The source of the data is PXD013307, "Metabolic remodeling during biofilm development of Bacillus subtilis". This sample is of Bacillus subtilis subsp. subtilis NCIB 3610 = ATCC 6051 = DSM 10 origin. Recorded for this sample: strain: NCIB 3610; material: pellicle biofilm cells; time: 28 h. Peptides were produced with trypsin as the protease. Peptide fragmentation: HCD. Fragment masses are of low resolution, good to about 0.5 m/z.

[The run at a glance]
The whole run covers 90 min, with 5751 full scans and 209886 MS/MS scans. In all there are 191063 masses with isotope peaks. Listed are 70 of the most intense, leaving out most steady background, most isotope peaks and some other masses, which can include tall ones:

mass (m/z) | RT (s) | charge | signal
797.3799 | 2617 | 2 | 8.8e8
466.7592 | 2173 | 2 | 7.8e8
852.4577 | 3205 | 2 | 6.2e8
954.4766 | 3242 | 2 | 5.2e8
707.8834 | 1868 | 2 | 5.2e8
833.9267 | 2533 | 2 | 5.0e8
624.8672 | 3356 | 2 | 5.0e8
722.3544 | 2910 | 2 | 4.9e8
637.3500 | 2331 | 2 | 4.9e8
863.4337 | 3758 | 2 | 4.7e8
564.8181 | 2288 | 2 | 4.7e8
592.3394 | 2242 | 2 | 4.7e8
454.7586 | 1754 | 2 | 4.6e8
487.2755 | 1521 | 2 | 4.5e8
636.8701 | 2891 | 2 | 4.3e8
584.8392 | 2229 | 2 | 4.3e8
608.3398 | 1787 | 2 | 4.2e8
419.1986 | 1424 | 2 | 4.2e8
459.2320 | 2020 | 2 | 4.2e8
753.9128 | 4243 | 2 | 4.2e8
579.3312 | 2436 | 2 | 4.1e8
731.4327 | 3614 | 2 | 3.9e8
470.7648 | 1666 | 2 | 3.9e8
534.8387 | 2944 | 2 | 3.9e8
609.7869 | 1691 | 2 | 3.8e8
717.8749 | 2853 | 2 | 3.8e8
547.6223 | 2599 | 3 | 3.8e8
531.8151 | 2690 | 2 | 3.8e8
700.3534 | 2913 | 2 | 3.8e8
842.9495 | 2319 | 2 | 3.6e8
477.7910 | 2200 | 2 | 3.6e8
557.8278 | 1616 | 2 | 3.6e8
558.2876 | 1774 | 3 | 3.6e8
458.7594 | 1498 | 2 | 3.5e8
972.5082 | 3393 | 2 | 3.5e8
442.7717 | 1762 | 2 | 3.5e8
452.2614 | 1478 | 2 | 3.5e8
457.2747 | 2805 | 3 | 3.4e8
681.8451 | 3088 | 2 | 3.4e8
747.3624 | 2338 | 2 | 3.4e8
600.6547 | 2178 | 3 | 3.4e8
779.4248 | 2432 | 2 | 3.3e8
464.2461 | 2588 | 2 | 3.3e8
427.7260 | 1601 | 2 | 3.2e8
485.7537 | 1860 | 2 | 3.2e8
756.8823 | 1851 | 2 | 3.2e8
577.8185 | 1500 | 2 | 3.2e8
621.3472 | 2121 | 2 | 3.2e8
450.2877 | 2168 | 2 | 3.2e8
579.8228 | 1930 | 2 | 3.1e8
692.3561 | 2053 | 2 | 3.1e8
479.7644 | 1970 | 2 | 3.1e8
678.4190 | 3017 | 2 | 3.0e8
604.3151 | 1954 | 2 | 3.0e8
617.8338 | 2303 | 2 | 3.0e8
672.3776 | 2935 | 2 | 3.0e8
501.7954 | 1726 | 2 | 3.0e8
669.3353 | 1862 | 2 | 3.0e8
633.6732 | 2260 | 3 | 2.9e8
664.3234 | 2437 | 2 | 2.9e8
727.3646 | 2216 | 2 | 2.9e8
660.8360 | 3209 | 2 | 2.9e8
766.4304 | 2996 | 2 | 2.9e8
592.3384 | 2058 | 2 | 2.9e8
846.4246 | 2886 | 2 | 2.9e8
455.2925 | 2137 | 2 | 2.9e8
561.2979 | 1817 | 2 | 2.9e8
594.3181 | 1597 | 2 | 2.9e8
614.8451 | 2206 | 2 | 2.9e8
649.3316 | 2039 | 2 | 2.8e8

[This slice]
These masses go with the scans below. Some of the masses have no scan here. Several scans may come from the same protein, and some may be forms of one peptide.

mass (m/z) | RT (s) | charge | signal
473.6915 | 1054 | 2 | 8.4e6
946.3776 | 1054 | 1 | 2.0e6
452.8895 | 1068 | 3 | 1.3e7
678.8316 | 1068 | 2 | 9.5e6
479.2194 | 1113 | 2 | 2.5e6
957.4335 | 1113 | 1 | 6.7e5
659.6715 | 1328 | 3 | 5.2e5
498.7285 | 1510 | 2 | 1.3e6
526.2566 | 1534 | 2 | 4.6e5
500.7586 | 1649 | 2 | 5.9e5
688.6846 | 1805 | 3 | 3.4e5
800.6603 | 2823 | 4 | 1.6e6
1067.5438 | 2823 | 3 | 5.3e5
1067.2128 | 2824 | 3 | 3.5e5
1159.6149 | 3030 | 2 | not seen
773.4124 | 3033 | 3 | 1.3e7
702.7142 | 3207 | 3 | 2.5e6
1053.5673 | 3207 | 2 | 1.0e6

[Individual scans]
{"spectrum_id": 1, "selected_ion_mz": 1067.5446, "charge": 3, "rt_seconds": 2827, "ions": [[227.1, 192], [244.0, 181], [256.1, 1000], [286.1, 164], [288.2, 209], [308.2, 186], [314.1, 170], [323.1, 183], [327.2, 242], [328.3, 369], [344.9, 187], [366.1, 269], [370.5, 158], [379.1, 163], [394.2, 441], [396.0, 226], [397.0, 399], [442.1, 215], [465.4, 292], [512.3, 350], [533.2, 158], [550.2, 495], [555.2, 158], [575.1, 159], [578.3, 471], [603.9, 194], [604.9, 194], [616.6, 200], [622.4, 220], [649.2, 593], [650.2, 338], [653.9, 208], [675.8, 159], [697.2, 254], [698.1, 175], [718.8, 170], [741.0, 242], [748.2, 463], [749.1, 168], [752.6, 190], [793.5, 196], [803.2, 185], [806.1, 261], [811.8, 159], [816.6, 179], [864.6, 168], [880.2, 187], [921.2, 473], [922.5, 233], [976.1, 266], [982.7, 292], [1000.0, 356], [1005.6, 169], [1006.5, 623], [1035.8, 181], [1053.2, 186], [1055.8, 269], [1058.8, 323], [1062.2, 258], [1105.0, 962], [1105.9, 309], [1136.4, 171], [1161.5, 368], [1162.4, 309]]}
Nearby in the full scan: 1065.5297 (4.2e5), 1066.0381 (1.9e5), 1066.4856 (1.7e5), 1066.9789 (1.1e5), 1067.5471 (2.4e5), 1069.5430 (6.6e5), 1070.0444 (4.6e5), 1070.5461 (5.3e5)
Shortlist:
#1 ALAAGGHAVMLGSLLAGTSESPGETEIYQ(deam)GRR (prob. 80%)
Protein: Inosine-5'-monophosphate dehydrogenase (guaB, P21879), if the peptide is right
Identified fragments:
256.1 → b3
314.1 → y2-17
327.2 → b4
366.1 → b5-18
512.3 → y8^2+
578.3 → b7
649.2 → b8
653.9 → y11^2+
748.2 → b9
749.1 → b9 M+1
793.5 → y6
921.2 → y26^3+
922.5 → y7
982.7 → y29^3+
1006.5 → y30^3+ or y8-17
1105.0 → y21^2+
1136.4 → b13
1161.5 → y22^2+

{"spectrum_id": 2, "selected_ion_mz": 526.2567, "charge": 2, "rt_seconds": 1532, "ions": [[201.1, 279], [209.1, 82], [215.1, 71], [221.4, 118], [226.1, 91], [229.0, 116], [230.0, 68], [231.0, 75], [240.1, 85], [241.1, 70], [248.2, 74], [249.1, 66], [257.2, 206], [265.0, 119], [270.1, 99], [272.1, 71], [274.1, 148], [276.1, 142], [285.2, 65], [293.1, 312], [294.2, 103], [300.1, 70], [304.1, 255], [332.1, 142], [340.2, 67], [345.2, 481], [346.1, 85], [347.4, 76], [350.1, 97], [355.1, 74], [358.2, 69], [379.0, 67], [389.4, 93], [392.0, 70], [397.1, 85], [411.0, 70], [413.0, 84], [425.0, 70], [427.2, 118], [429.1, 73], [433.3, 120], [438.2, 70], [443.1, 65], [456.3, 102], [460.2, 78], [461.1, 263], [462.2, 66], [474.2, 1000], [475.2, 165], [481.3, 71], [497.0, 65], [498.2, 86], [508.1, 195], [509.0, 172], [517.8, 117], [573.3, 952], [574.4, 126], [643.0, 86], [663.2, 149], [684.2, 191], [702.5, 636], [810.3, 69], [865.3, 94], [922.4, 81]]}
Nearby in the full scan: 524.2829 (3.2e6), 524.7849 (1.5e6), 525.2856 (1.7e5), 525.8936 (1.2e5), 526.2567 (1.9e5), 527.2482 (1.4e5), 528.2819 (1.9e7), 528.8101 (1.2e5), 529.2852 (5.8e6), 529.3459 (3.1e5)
Shortlist:
#1 EGYEVEAVR (prob. 99%)
Protein: Bifunctional ligase/repressor BirA (birA, P0CI75)
Identified fragments:
274.1 → y2
332.1 → b3-18
345.2 → y3
350.1 → b3
433.3 → y7^2+
461.1 → b4-18
462.2 → b4-18 M+1
474.2 → y4
475.2 → y4 M+1
573.3 → y5
574.4 → y5 M+1
702.5 → y6
865.3 → y7
922.4 → y8

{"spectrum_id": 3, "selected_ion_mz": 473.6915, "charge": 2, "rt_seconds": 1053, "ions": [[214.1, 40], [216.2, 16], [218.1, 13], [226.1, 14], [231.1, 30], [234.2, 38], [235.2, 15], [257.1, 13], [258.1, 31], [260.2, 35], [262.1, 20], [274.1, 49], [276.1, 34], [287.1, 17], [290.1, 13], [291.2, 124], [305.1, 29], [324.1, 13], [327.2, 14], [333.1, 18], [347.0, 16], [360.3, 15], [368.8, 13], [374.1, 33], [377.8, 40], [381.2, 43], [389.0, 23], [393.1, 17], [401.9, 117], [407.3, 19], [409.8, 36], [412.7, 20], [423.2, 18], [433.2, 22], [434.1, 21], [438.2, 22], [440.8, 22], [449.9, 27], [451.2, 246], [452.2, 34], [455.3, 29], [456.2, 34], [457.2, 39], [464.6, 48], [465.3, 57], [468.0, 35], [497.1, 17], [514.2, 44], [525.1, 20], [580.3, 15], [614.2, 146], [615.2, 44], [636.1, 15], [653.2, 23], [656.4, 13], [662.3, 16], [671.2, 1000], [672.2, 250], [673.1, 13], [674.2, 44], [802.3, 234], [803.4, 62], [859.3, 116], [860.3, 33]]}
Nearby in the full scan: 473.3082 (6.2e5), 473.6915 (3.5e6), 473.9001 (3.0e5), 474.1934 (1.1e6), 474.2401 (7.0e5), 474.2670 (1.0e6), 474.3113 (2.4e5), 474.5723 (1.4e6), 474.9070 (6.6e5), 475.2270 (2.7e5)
Shortlist:
#1 SGMGYC(cam)GSK (prob. 99%)
Protein: Inosine-5'-monophosphate dehydrogenase (guaB, P21879)
Identified fragments:
234.2 → y2
258.1 → b3-18
274.1 → y3-17
276.1 → b3
291.2 → y3
305.1 → a4
401.9 → y7^2+
433.2 → y4-18
451.2 → y4
452.2 → y4 M+1
614.2 → y5
615.2 → y5 M+1
653.2 → y6-18
671.2 → y6
672.2 → y6 M+1
802.3 → y7
803.4 → y7 M+1
859.3 → y8
860.3 → y8 M+1

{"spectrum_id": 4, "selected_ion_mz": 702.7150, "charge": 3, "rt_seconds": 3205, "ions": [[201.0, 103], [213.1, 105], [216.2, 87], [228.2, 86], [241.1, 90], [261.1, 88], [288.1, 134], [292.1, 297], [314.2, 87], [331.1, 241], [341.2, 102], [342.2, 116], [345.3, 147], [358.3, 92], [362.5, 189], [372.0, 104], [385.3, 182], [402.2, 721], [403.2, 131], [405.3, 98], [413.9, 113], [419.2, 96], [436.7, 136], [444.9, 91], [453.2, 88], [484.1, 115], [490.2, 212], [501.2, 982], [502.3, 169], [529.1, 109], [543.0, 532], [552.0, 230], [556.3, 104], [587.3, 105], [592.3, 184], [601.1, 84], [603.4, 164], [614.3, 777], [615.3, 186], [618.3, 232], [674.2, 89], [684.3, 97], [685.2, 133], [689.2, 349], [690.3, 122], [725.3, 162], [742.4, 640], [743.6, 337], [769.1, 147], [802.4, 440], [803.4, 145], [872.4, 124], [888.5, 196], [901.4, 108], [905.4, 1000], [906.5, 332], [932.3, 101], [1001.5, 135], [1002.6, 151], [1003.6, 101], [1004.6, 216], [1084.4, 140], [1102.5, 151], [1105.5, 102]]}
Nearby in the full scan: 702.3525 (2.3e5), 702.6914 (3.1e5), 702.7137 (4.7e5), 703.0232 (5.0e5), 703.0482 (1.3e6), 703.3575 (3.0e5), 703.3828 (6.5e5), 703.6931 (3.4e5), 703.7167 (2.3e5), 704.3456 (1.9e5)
Shortlist:
#1 TPYKGPVEETVYQLVGGLR (prob. 99%)
Protein: Inosine-5'-monophosphate dehydrogenase (guaB, P21879)
Identified fragments:
288.1 → y2
345.3 → y3
402.2 → y4
403.2 → y4 M+1
436.7 → b8^2+
490.2 → b4
501.2 → y5 or b9^2+
543.0 → b10-18^2+
552.0 → b10^2+
614.3 → y6
615.3 → y6 M+1
725.3 → b7-18 or y7-17
742.4 → y7
743.6 → y7 M+1
872.4 → b8
888.5 → y8-17
905.4 → y8
906.5 → y8 M+1
1001.5 → b9
1004.6 → y9
1102.5 → b10
1105.5 → y10

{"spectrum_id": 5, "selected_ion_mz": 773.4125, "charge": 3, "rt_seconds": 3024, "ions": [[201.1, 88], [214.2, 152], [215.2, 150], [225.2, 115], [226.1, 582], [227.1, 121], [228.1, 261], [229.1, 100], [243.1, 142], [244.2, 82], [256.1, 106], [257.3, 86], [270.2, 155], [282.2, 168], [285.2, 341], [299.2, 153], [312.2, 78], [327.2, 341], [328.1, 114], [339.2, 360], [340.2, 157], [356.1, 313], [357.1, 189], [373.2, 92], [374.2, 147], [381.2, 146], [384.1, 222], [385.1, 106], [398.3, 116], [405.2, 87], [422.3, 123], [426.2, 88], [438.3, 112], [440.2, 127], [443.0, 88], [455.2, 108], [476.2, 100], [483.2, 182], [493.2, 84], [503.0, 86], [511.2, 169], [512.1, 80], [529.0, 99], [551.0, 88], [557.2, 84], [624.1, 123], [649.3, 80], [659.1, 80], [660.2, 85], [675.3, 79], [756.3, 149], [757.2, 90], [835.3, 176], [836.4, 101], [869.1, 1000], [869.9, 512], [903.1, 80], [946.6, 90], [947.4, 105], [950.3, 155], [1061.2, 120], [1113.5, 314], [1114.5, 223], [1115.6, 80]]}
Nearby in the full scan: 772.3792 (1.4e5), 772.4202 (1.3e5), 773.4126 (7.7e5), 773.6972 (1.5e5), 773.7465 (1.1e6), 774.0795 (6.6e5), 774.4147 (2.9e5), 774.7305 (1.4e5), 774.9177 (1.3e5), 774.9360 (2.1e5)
Shortlist:
#1 VVAGVGVPQITAIYDC(cam)ATEARK (prob. 99%)
Protein: Inosine-5'-monophosphate dehydrogenase (guaB, P21879)
Identified fragments:
270.2 → b3
285.2 → y2-18
327.2 → b4
356.1 → y3-18
374.2 → y3
426.2 → b5
483.2 → b6
511.2 → b11^2+
649.3 → y11^2+
675.3 → y6
756.3 → y13^2+
835.3 → y7
836.4 → y7 M+1
869.1 → y15^2+
947.4 → y17^2+
950.3 → y8
1113.5 → y9
1114.5 → y9 M+1

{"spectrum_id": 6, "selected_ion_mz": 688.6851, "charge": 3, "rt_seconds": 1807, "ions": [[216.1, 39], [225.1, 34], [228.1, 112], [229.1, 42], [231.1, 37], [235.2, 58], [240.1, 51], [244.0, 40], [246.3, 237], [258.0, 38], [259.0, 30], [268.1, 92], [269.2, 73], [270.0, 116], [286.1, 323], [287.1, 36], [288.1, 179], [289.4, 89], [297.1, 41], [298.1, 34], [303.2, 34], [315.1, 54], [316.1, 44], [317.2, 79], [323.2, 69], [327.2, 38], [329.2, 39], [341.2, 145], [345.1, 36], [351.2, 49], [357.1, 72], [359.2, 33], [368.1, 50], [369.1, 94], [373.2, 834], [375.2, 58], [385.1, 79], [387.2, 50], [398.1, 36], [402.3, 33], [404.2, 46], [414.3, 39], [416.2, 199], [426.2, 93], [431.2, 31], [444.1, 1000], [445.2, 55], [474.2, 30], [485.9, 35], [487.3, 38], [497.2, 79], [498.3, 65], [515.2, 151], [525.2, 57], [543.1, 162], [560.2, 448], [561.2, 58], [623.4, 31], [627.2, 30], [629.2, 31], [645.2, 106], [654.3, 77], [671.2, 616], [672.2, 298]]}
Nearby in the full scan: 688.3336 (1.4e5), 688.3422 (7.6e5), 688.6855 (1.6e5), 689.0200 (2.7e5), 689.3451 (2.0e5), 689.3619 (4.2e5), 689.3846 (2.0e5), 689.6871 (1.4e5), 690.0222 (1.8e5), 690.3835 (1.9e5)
Shortlist:
#1 TAHELANNNAPEGTLVVADK (prob. 80%)
Protein: Bifunctional ligase/repressor BirA (birA, P0CI75), if the peptide is right
Identified fragments:
369.1 → b7^2+
373.2 → y7^2+
426.2 → b8^2+
515.2 → y10^2+

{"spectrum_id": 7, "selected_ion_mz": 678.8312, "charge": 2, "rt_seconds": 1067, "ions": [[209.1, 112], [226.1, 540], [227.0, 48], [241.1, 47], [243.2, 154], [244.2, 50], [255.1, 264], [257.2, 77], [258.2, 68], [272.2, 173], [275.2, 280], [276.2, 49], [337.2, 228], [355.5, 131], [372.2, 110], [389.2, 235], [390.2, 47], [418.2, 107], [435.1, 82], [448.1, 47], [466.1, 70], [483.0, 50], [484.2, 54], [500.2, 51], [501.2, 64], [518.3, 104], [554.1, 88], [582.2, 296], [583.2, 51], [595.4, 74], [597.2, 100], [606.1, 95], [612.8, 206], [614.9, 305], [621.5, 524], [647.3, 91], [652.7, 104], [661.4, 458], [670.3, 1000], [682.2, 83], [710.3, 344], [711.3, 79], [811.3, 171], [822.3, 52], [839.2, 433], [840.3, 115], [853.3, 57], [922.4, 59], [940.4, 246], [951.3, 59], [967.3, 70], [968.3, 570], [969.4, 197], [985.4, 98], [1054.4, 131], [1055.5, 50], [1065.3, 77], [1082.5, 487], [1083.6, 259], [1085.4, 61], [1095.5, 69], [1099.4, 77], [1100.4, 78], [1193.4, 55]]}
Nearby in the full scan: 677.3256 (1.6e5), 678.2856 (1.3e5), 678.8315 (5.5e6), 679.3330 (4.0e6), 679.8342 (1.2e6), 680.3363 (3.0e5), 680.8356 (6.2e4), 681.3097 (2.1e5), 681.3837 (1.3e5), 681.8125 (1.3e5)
Shortlist:
#1 DRYFQEENKK (prob. 99%)
Protein: Inosine-5'-monophosphate dehydrogenase (guaB, P21879)
Identified fragments:
255.1 → b2-17
257.2 → y2-18
272.2 → b2
275.2 → y2
372.2 → y3-17
389.2 → y3
390.2 → y3 M+1
418.2 → b3-17
435.1 → b3
500.2 → y4-18
501.2 → y4-17
518.3 → y4
554.1 → a4
582.2 → b4
583.2 → b4 M+1
621.5 → y9^2+
647.3 → y5
670.3 → prec-18^2+
710.3 → b5
711.3 → b5 M+1
811.3 → a6
822.3 → b6-17
839.2 → b6
840.3 → b6 M+1
922.4 → y7
940.4 → a7
951.3 → b7-17
968.3 → b7
969.4 → b7 M+1
1054.4 → a8
1065.3 → b8-17
1082.5 → b8
1083.6 → b8 M+1
1085.4 → y8
1193.4 → b9-17

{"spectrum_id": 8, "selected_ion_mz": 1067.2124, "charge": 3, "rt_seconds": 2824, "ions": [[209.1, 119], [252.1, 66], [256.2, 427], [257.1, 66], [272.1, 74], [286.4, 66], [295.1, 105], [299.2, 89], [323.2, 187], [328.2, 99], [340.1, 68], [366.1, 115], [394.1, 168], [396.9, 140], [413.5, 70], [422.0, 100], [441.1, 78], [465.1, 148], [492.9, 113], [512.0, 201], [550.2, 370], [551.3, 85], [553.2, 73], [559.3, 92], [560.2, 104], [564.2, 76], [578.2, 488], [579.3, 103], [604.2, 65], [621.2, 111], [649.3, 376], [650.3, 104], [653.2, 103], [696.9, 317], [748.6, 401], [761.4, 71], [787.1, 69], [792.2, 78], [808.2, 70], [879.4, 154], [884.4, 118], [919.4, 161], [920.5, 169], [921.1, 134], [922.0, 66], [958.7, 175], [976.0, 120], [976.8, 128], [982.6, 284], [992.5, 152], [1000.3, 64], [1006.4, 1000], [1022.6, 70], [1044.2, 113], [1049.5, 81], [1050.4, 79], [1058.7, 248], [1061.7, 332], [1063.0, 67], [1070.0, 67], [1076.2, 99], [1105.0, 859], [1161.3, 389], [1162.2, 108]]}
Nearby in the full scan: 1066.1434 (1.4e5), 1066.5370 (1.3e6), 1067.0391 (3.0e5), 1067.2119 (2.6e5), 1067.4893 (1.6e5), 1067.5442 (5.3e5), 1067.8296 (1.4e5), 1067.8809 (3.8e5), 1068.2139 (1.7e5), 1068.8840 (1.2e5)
Shortlist:
#1 ALAAGGHAVMLGSLLAGTSESPGETEIYQGRR (prob. 99%)
Protein: Inosine-5'-monophosphate dehydrogenase (guaB, P21879)
Identified fragments:
256.2 → b3
340.1 → y5^2+
396.9 → y6^2+
441.1 → b6
512.0 → y8^2+
550.2 → a7
560.2 → b7-18
578.2 → b7
579.3 → b7 M+1
649.3 → b8
650.3 → b8 M+1
653.2 → y11^2+
696.9 → y12^2+
761.4 → y13^2+
879.4 → b10
919.4 → y17^2+
920.5 → y26^3+
958.7 → y28^3+
976.0 → y18^2+
992.5 → b11
1022.6 → y8
1049.5 → b12
1076.2 → y20^2+
1105.0 → y21^2+
1161.3 → y22^2+

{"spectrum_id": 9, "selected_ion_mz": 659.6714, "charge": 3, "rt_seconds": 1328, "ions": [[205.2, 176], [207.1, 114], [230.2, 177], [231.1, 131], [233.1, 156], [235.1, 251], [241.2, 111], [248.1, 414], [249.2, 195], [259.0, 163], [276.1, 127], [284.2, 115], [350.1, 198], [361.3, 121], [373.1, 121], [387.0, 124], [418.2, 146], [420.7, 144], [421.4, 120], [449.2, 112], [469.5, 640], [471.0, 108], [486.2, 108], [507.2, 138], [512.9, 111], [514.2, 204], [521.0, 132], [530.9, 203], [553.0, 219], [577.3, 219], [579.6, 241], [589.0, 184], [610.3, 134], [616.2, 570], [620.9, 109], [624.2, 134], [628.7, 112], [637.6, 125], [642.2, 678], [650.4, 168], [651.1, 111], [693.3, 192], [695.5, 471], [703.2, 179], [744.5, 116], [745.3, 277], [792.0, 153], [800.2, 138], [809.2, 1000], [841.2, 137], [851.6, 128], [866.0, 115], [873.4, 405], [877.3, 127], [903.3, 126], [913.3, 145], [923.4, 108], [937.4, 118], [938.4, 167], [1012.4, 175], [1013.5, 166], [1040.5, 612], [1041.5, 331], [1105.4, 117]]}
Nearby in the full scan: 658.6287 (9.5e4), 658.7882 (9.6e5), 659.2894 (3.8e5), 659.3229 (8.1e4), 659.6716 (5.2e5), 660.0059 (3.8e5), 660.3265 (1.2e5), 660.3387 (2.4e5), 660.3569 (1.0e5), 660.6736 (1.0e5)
Shortlist:
#1 MTGAGLRESHPHDVQITK (prob. 99%)
Protein: Inosine-5'-monophosphate dehydrogenase (guaB, P21879)
Identified fragments:
233.1 → b2
248.1 → y2
361.3 → y3 or b4
418.2 → b5
420.7 → y7^2+
469.5 → y8^2+
616.2 → y17^3+
695.5 → b13^2+
703.2 → y6
809.2 → y14^2+ or b15^2+
873.4 → y16^2+
903.3 → b9
923.4 → y17^2+
937.4 → y8
1040.5 → b10
1041.5 → b10 M+1

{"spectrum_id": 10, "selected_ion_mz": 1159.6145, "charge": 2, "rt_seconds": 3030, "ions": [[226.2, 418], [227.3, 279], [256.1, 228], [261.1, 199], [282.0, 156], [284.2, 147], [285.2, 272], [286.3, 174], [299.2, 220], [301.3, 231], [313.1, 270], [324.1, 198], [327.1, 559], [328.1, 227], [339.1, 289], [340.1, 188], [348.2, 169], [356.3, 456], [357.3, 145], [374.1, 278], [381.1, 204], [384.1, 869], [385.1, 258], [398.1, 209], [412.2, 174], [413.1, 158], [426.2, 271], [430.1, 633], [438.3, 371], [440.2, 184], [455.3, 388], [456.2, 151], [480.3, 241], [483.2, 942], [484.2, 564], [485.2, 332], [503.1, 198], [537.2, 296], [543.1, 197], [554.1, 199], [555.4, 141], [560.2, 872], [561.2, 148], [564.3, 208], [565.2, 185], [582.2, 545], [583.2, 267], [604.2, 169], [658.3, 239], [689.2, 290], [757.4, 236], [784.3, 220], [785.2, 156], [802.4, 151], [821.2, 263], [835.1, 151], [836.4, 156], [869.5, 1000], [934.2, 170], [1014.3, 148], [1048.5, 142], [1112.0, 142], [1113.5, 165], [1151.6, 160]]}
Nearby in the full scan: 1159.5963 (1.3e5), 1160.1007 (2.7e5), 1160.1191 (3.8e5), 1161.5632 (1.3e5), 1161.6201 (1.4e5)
The same neutral mass as scan 5, in a different charge state and at about the same time. The peaks in common include scan 5's b4, b5, b6, y3 and y9.
Shortlist:
#1 VVAGVGVPQITAIYDC(cam)ATEARK (prob. 90%)
Protein: Inosine-5'-monophosphate dehydrogenase (guaB, P21879)
Identified fragments:
285.2 → y2-18
327.1 → b4
374.1 → y3
398.1 → a5
426.2 → b5
455.3 → a6
483.2 → b6
503.1 → y4
564.3 → b7-18
582.2 → b7
583.2 → b7 M+1
604.2 → y5
1113.5 → y9

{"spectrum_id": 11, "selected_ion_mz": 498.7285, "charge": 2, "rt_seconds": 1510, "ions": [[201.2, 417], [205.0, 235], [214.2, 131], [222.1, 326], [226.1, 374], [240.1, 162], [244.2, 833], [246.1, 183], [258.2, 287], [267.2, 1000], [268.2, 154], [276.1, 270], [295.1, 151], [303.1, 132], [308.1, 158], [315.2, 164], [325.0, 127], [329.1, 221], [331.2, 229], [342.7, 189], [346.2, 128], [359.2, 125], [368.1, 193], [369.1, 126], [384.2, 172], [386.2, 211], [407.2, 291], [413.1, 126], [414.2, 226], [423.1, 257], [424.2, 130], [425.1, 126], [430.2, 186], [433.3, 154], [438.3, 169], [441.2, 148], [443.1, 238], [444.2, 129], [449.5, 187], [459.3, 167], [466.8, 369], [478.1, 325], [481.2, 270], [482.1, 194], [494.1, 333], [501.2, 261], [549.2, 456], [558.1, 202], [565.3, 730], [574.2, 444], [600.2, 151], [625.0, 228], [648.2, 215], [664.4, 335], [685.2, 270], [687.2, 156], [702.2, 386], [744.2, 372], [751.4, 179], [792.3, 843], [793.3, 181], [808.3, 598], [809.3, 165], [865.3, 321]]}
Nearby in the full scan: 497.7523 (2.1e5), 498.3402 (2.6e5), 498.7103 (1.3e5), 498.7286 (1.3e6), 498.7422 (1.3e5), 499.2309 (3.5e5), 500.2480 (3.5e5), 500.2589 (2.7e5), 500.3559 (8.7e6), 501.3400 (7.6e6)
Shortlist:
#1 GMGSVAAM(ox)EK (prob. 80%)
#2 GM(ox)GSVAAMEK (prob. 15%)
Protein: Inosine-5'-monophosphate dehydrogenase (guaB, P21879)
Identified fragments, assuming the first:
246.1 → b3
276.1 → y2
315.2 → b4-18
414.2 → b5-18
423.1 → y3
494.1 → y4
565.3 → y5
574.2 → b7
664.4 → y6
751.4 → y7
808.3 → y8
809.3 → y8 M+1

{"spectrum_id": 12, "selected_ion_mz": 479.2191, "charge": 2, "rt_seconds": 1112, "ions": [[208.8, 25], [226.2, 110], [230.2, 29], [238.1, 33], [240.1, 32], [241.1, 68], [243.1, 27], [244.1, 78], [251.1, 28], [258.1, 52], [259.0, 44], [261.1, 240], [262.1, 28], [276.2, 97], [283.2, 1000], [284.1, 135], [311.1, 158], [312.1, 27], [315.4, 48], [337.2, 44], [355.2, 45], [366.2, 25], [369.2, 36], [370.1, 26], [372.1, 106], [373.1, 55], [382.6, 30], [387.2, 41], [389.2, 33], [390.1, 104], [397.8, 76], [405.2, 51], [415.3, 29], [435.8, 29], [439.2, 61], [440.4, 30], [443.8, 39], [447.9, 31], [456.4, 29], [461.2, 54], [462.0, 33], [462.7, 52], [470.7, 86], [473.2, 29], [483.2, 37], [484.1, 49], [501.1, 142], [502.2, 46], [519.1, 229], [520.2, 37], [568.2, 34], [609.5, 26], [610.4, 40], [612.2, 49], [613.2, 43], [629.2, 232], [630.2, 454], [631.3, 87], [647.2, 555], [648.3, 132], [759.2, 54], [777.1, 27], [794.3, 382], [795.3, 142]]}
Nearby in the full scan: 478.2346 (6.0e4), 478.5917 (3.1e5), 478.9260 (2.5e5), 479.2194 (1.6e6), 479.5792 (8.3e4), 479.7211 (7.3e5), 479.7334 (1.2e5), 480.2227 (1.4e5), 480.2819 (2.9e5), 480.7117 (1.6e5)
Shortlist:
#1 YFQEENK (prob. 99%)
Protein: Inosine-5'-monophosphate dehydrogenase (guaB, P21879)
Identified fragments:
243.1 → y2-18
244.1 → y2-17
261.1 → y2
283.2 → a2
311.1 → b2
372.1 → y3-18
390.1 → y3
439.2 → b3
501.1 → y4-18
519.1 → y4
520.2 → y4 M+1
568.2 → b4
629.2 → y5-18
630.2 → y5-17
631.3 → y5-17 M+1
647.2 → y5
648.3 → y5 M+1
794.3 → y6
795.3 → y6 M+1

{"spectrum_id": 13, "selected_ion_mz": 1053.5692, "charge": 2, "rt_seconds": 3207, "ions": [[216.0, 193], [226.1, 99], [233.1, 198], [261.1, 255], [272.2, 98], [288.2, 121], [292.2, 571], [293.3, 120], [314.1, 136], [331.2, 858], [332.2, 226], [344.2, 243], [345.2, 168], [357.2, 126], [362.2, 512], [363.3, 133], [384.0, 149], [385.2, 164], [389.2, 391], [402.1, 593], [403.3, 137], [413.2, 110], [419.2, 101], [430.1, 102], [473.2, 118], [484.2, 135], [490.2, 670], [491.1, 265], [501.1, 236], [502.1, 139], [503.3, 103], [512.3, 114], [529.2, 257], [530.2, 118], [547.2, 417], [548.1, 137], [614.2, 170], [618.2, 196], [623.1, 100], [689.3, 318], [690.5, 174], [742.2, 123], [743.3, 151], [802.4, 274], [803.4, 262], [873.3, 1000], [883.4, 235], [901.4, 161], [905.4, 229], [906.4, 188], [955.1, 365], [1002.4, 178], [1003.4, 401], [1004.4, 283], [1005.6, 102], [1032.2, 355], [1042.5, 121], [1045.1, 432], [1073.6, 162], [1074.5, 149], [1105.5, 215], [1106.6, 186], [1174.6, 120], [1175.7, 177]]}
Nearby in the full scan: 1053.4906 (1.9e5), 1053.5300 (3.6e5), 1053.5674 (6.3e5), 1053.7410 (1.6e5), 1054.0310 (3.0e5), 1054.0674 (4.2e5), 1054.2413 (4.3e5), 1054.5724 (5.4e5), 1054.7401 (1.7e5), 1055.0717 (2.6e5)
The same neutral mass as scan 4, at another charge and at about the same time. The peaks in common include scan 4's b4, y2, y3, y4, y6, y8 and y10.
Shortlist:
#1 TPYKGPVEETVYQLVGGLR (prob. 99%)
Protein: Inosine-5'-monophosphate dehydrogenase (guaB, P21879)
Identified fragments:
288.2 → y2
344.2 → b3-18
345.2 → y3
362.2 → b3
363.3 → b3 M+1
385.2 → y4-17
402.1 → y4
403.3 → y4 M+1
473.2 → b4-17
484.2 → y5-17
490.2 → b4
491.1 → b4 M+1
501.1 → y5 or b9^2+
529.2 → b5-18
547.2 → b5
548.1 → b5 M+1
614.2 → y6
743.3 → b7
873.3 → y16^2+
905.4 → y8
1003.4 → y18^2+
1105.5 → y10
1106.6 → y10 M+1

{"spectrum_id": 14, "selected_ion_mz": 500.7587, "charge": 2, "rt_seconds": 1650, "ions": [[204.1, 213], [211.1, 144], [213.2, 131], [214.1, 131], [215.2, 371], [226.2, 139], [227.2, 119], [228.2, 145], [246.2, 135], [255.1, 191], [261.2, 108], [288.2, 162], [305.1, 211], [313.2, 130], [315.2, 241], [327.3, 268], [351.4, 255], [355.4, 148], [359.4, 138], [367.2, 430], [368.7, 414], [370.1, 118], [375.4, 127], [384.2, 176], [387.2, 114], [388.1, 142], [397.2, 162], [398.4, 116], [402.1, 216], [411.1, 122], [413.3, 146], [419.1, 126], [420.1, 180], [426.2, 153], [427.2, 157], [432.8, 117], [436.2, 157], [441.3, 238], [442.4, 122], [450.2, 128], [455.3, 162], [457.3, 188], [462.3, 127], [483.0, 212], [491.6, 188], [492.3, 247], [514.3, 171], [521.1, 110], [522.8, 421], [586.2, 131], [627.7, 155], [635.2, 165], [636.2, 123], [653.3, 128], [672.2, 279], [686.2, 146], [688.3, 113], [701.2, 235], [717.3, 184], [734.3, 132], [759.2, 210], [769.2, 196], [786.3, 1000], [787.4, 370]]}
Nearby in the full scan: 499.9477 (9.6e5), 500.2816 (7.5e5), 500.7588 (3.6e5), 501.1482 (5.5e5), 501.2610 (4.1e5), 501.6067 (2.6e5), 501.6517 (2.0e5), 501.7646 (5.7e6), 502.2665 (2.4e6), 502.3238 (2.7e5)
Shortlist:
#1 TLNGTFYGK (prob. 99%)
Protein: Bifunctional ligase/repressor BirA (birA, P0CI75)
Identified fragments:
204.1 → y2
215.2 → b2
367.2 → y3
491.6 → prec-18^2+
514.3 → y4
672.2 → y6
786.3 → y7
787.4 → y7 M+1

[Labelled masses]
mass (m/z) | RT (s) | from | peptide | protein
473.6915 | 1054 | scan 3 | SGMGYC(cam)GSK | guaB
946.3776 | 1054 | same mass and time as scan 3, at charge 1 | SGMGYC(cam)GSK | guaB
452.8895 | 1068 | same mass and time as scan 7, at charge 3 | DRYFQEENKK | guaB
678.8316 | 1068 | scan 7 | DRYFQEENKK | guaB
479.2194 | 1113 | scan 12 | YFQEENK | guaB
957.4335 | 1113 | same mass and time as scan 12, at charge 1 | YFQEENK | guaB
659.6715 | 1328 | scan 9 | MTGAGLRESHPHDVQITK | guaB
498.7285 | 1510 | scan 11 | GMGSVAAM(ox)EK (site uncertain) | guaB
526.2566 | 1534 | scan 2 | EGYEVEAVR | birA
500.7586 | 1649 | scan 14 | TLNGTFYGK | birA
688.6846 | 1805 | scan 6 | TAHELANNNAPEGTLVVADK (uncertain) | birA, if the peptide is right
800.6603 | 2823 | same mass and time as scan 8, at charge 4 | ALAAGGHAVMLGSLLAGTSESPGETEIYQGRR | guaB
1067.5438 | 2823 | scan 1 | ALAAGGHAVMLGSLLAGTSESPGETEIYQ(deam)GRR (uncertain) | guaB, if the peptide is right
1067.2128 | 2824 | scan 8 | ALAAGGHAVMLGSLLAGTSESPGETEIYQGRR | guaB
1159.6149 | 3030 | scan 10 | VVAGVGVPQITAIYDC(cam)ATEARK | guaB
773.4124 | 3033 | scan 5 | VVAGVGVPQITAIYDC(cam)ATEARK | guaB
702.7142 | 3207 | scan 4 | TPYKGPVEETVYQLVGGLR | guaB
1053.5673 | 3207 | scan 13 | TPYKGPVEETVYQLVGGLR | guaB

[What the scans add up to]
- Scans 2 and 14: 2 peptides of Bifunctional ligase/repressor BirA (birA, P0CI75). These scans cover residues 47-55 and 288-296 of its 325 residues. Scan 6 may belong here too.
- Scans 3, 4, 5, 7, 8, 9, 10, 11, 12 and 13: 8 peptides of Inosine-5'-monophosphate dehydrogenase (guaB, P21879). These scans cover residues 312-333, 353-384, 390-399, 403-412, 422-449 and 463-480 of its 488 residues. Scan 1 may belong here too.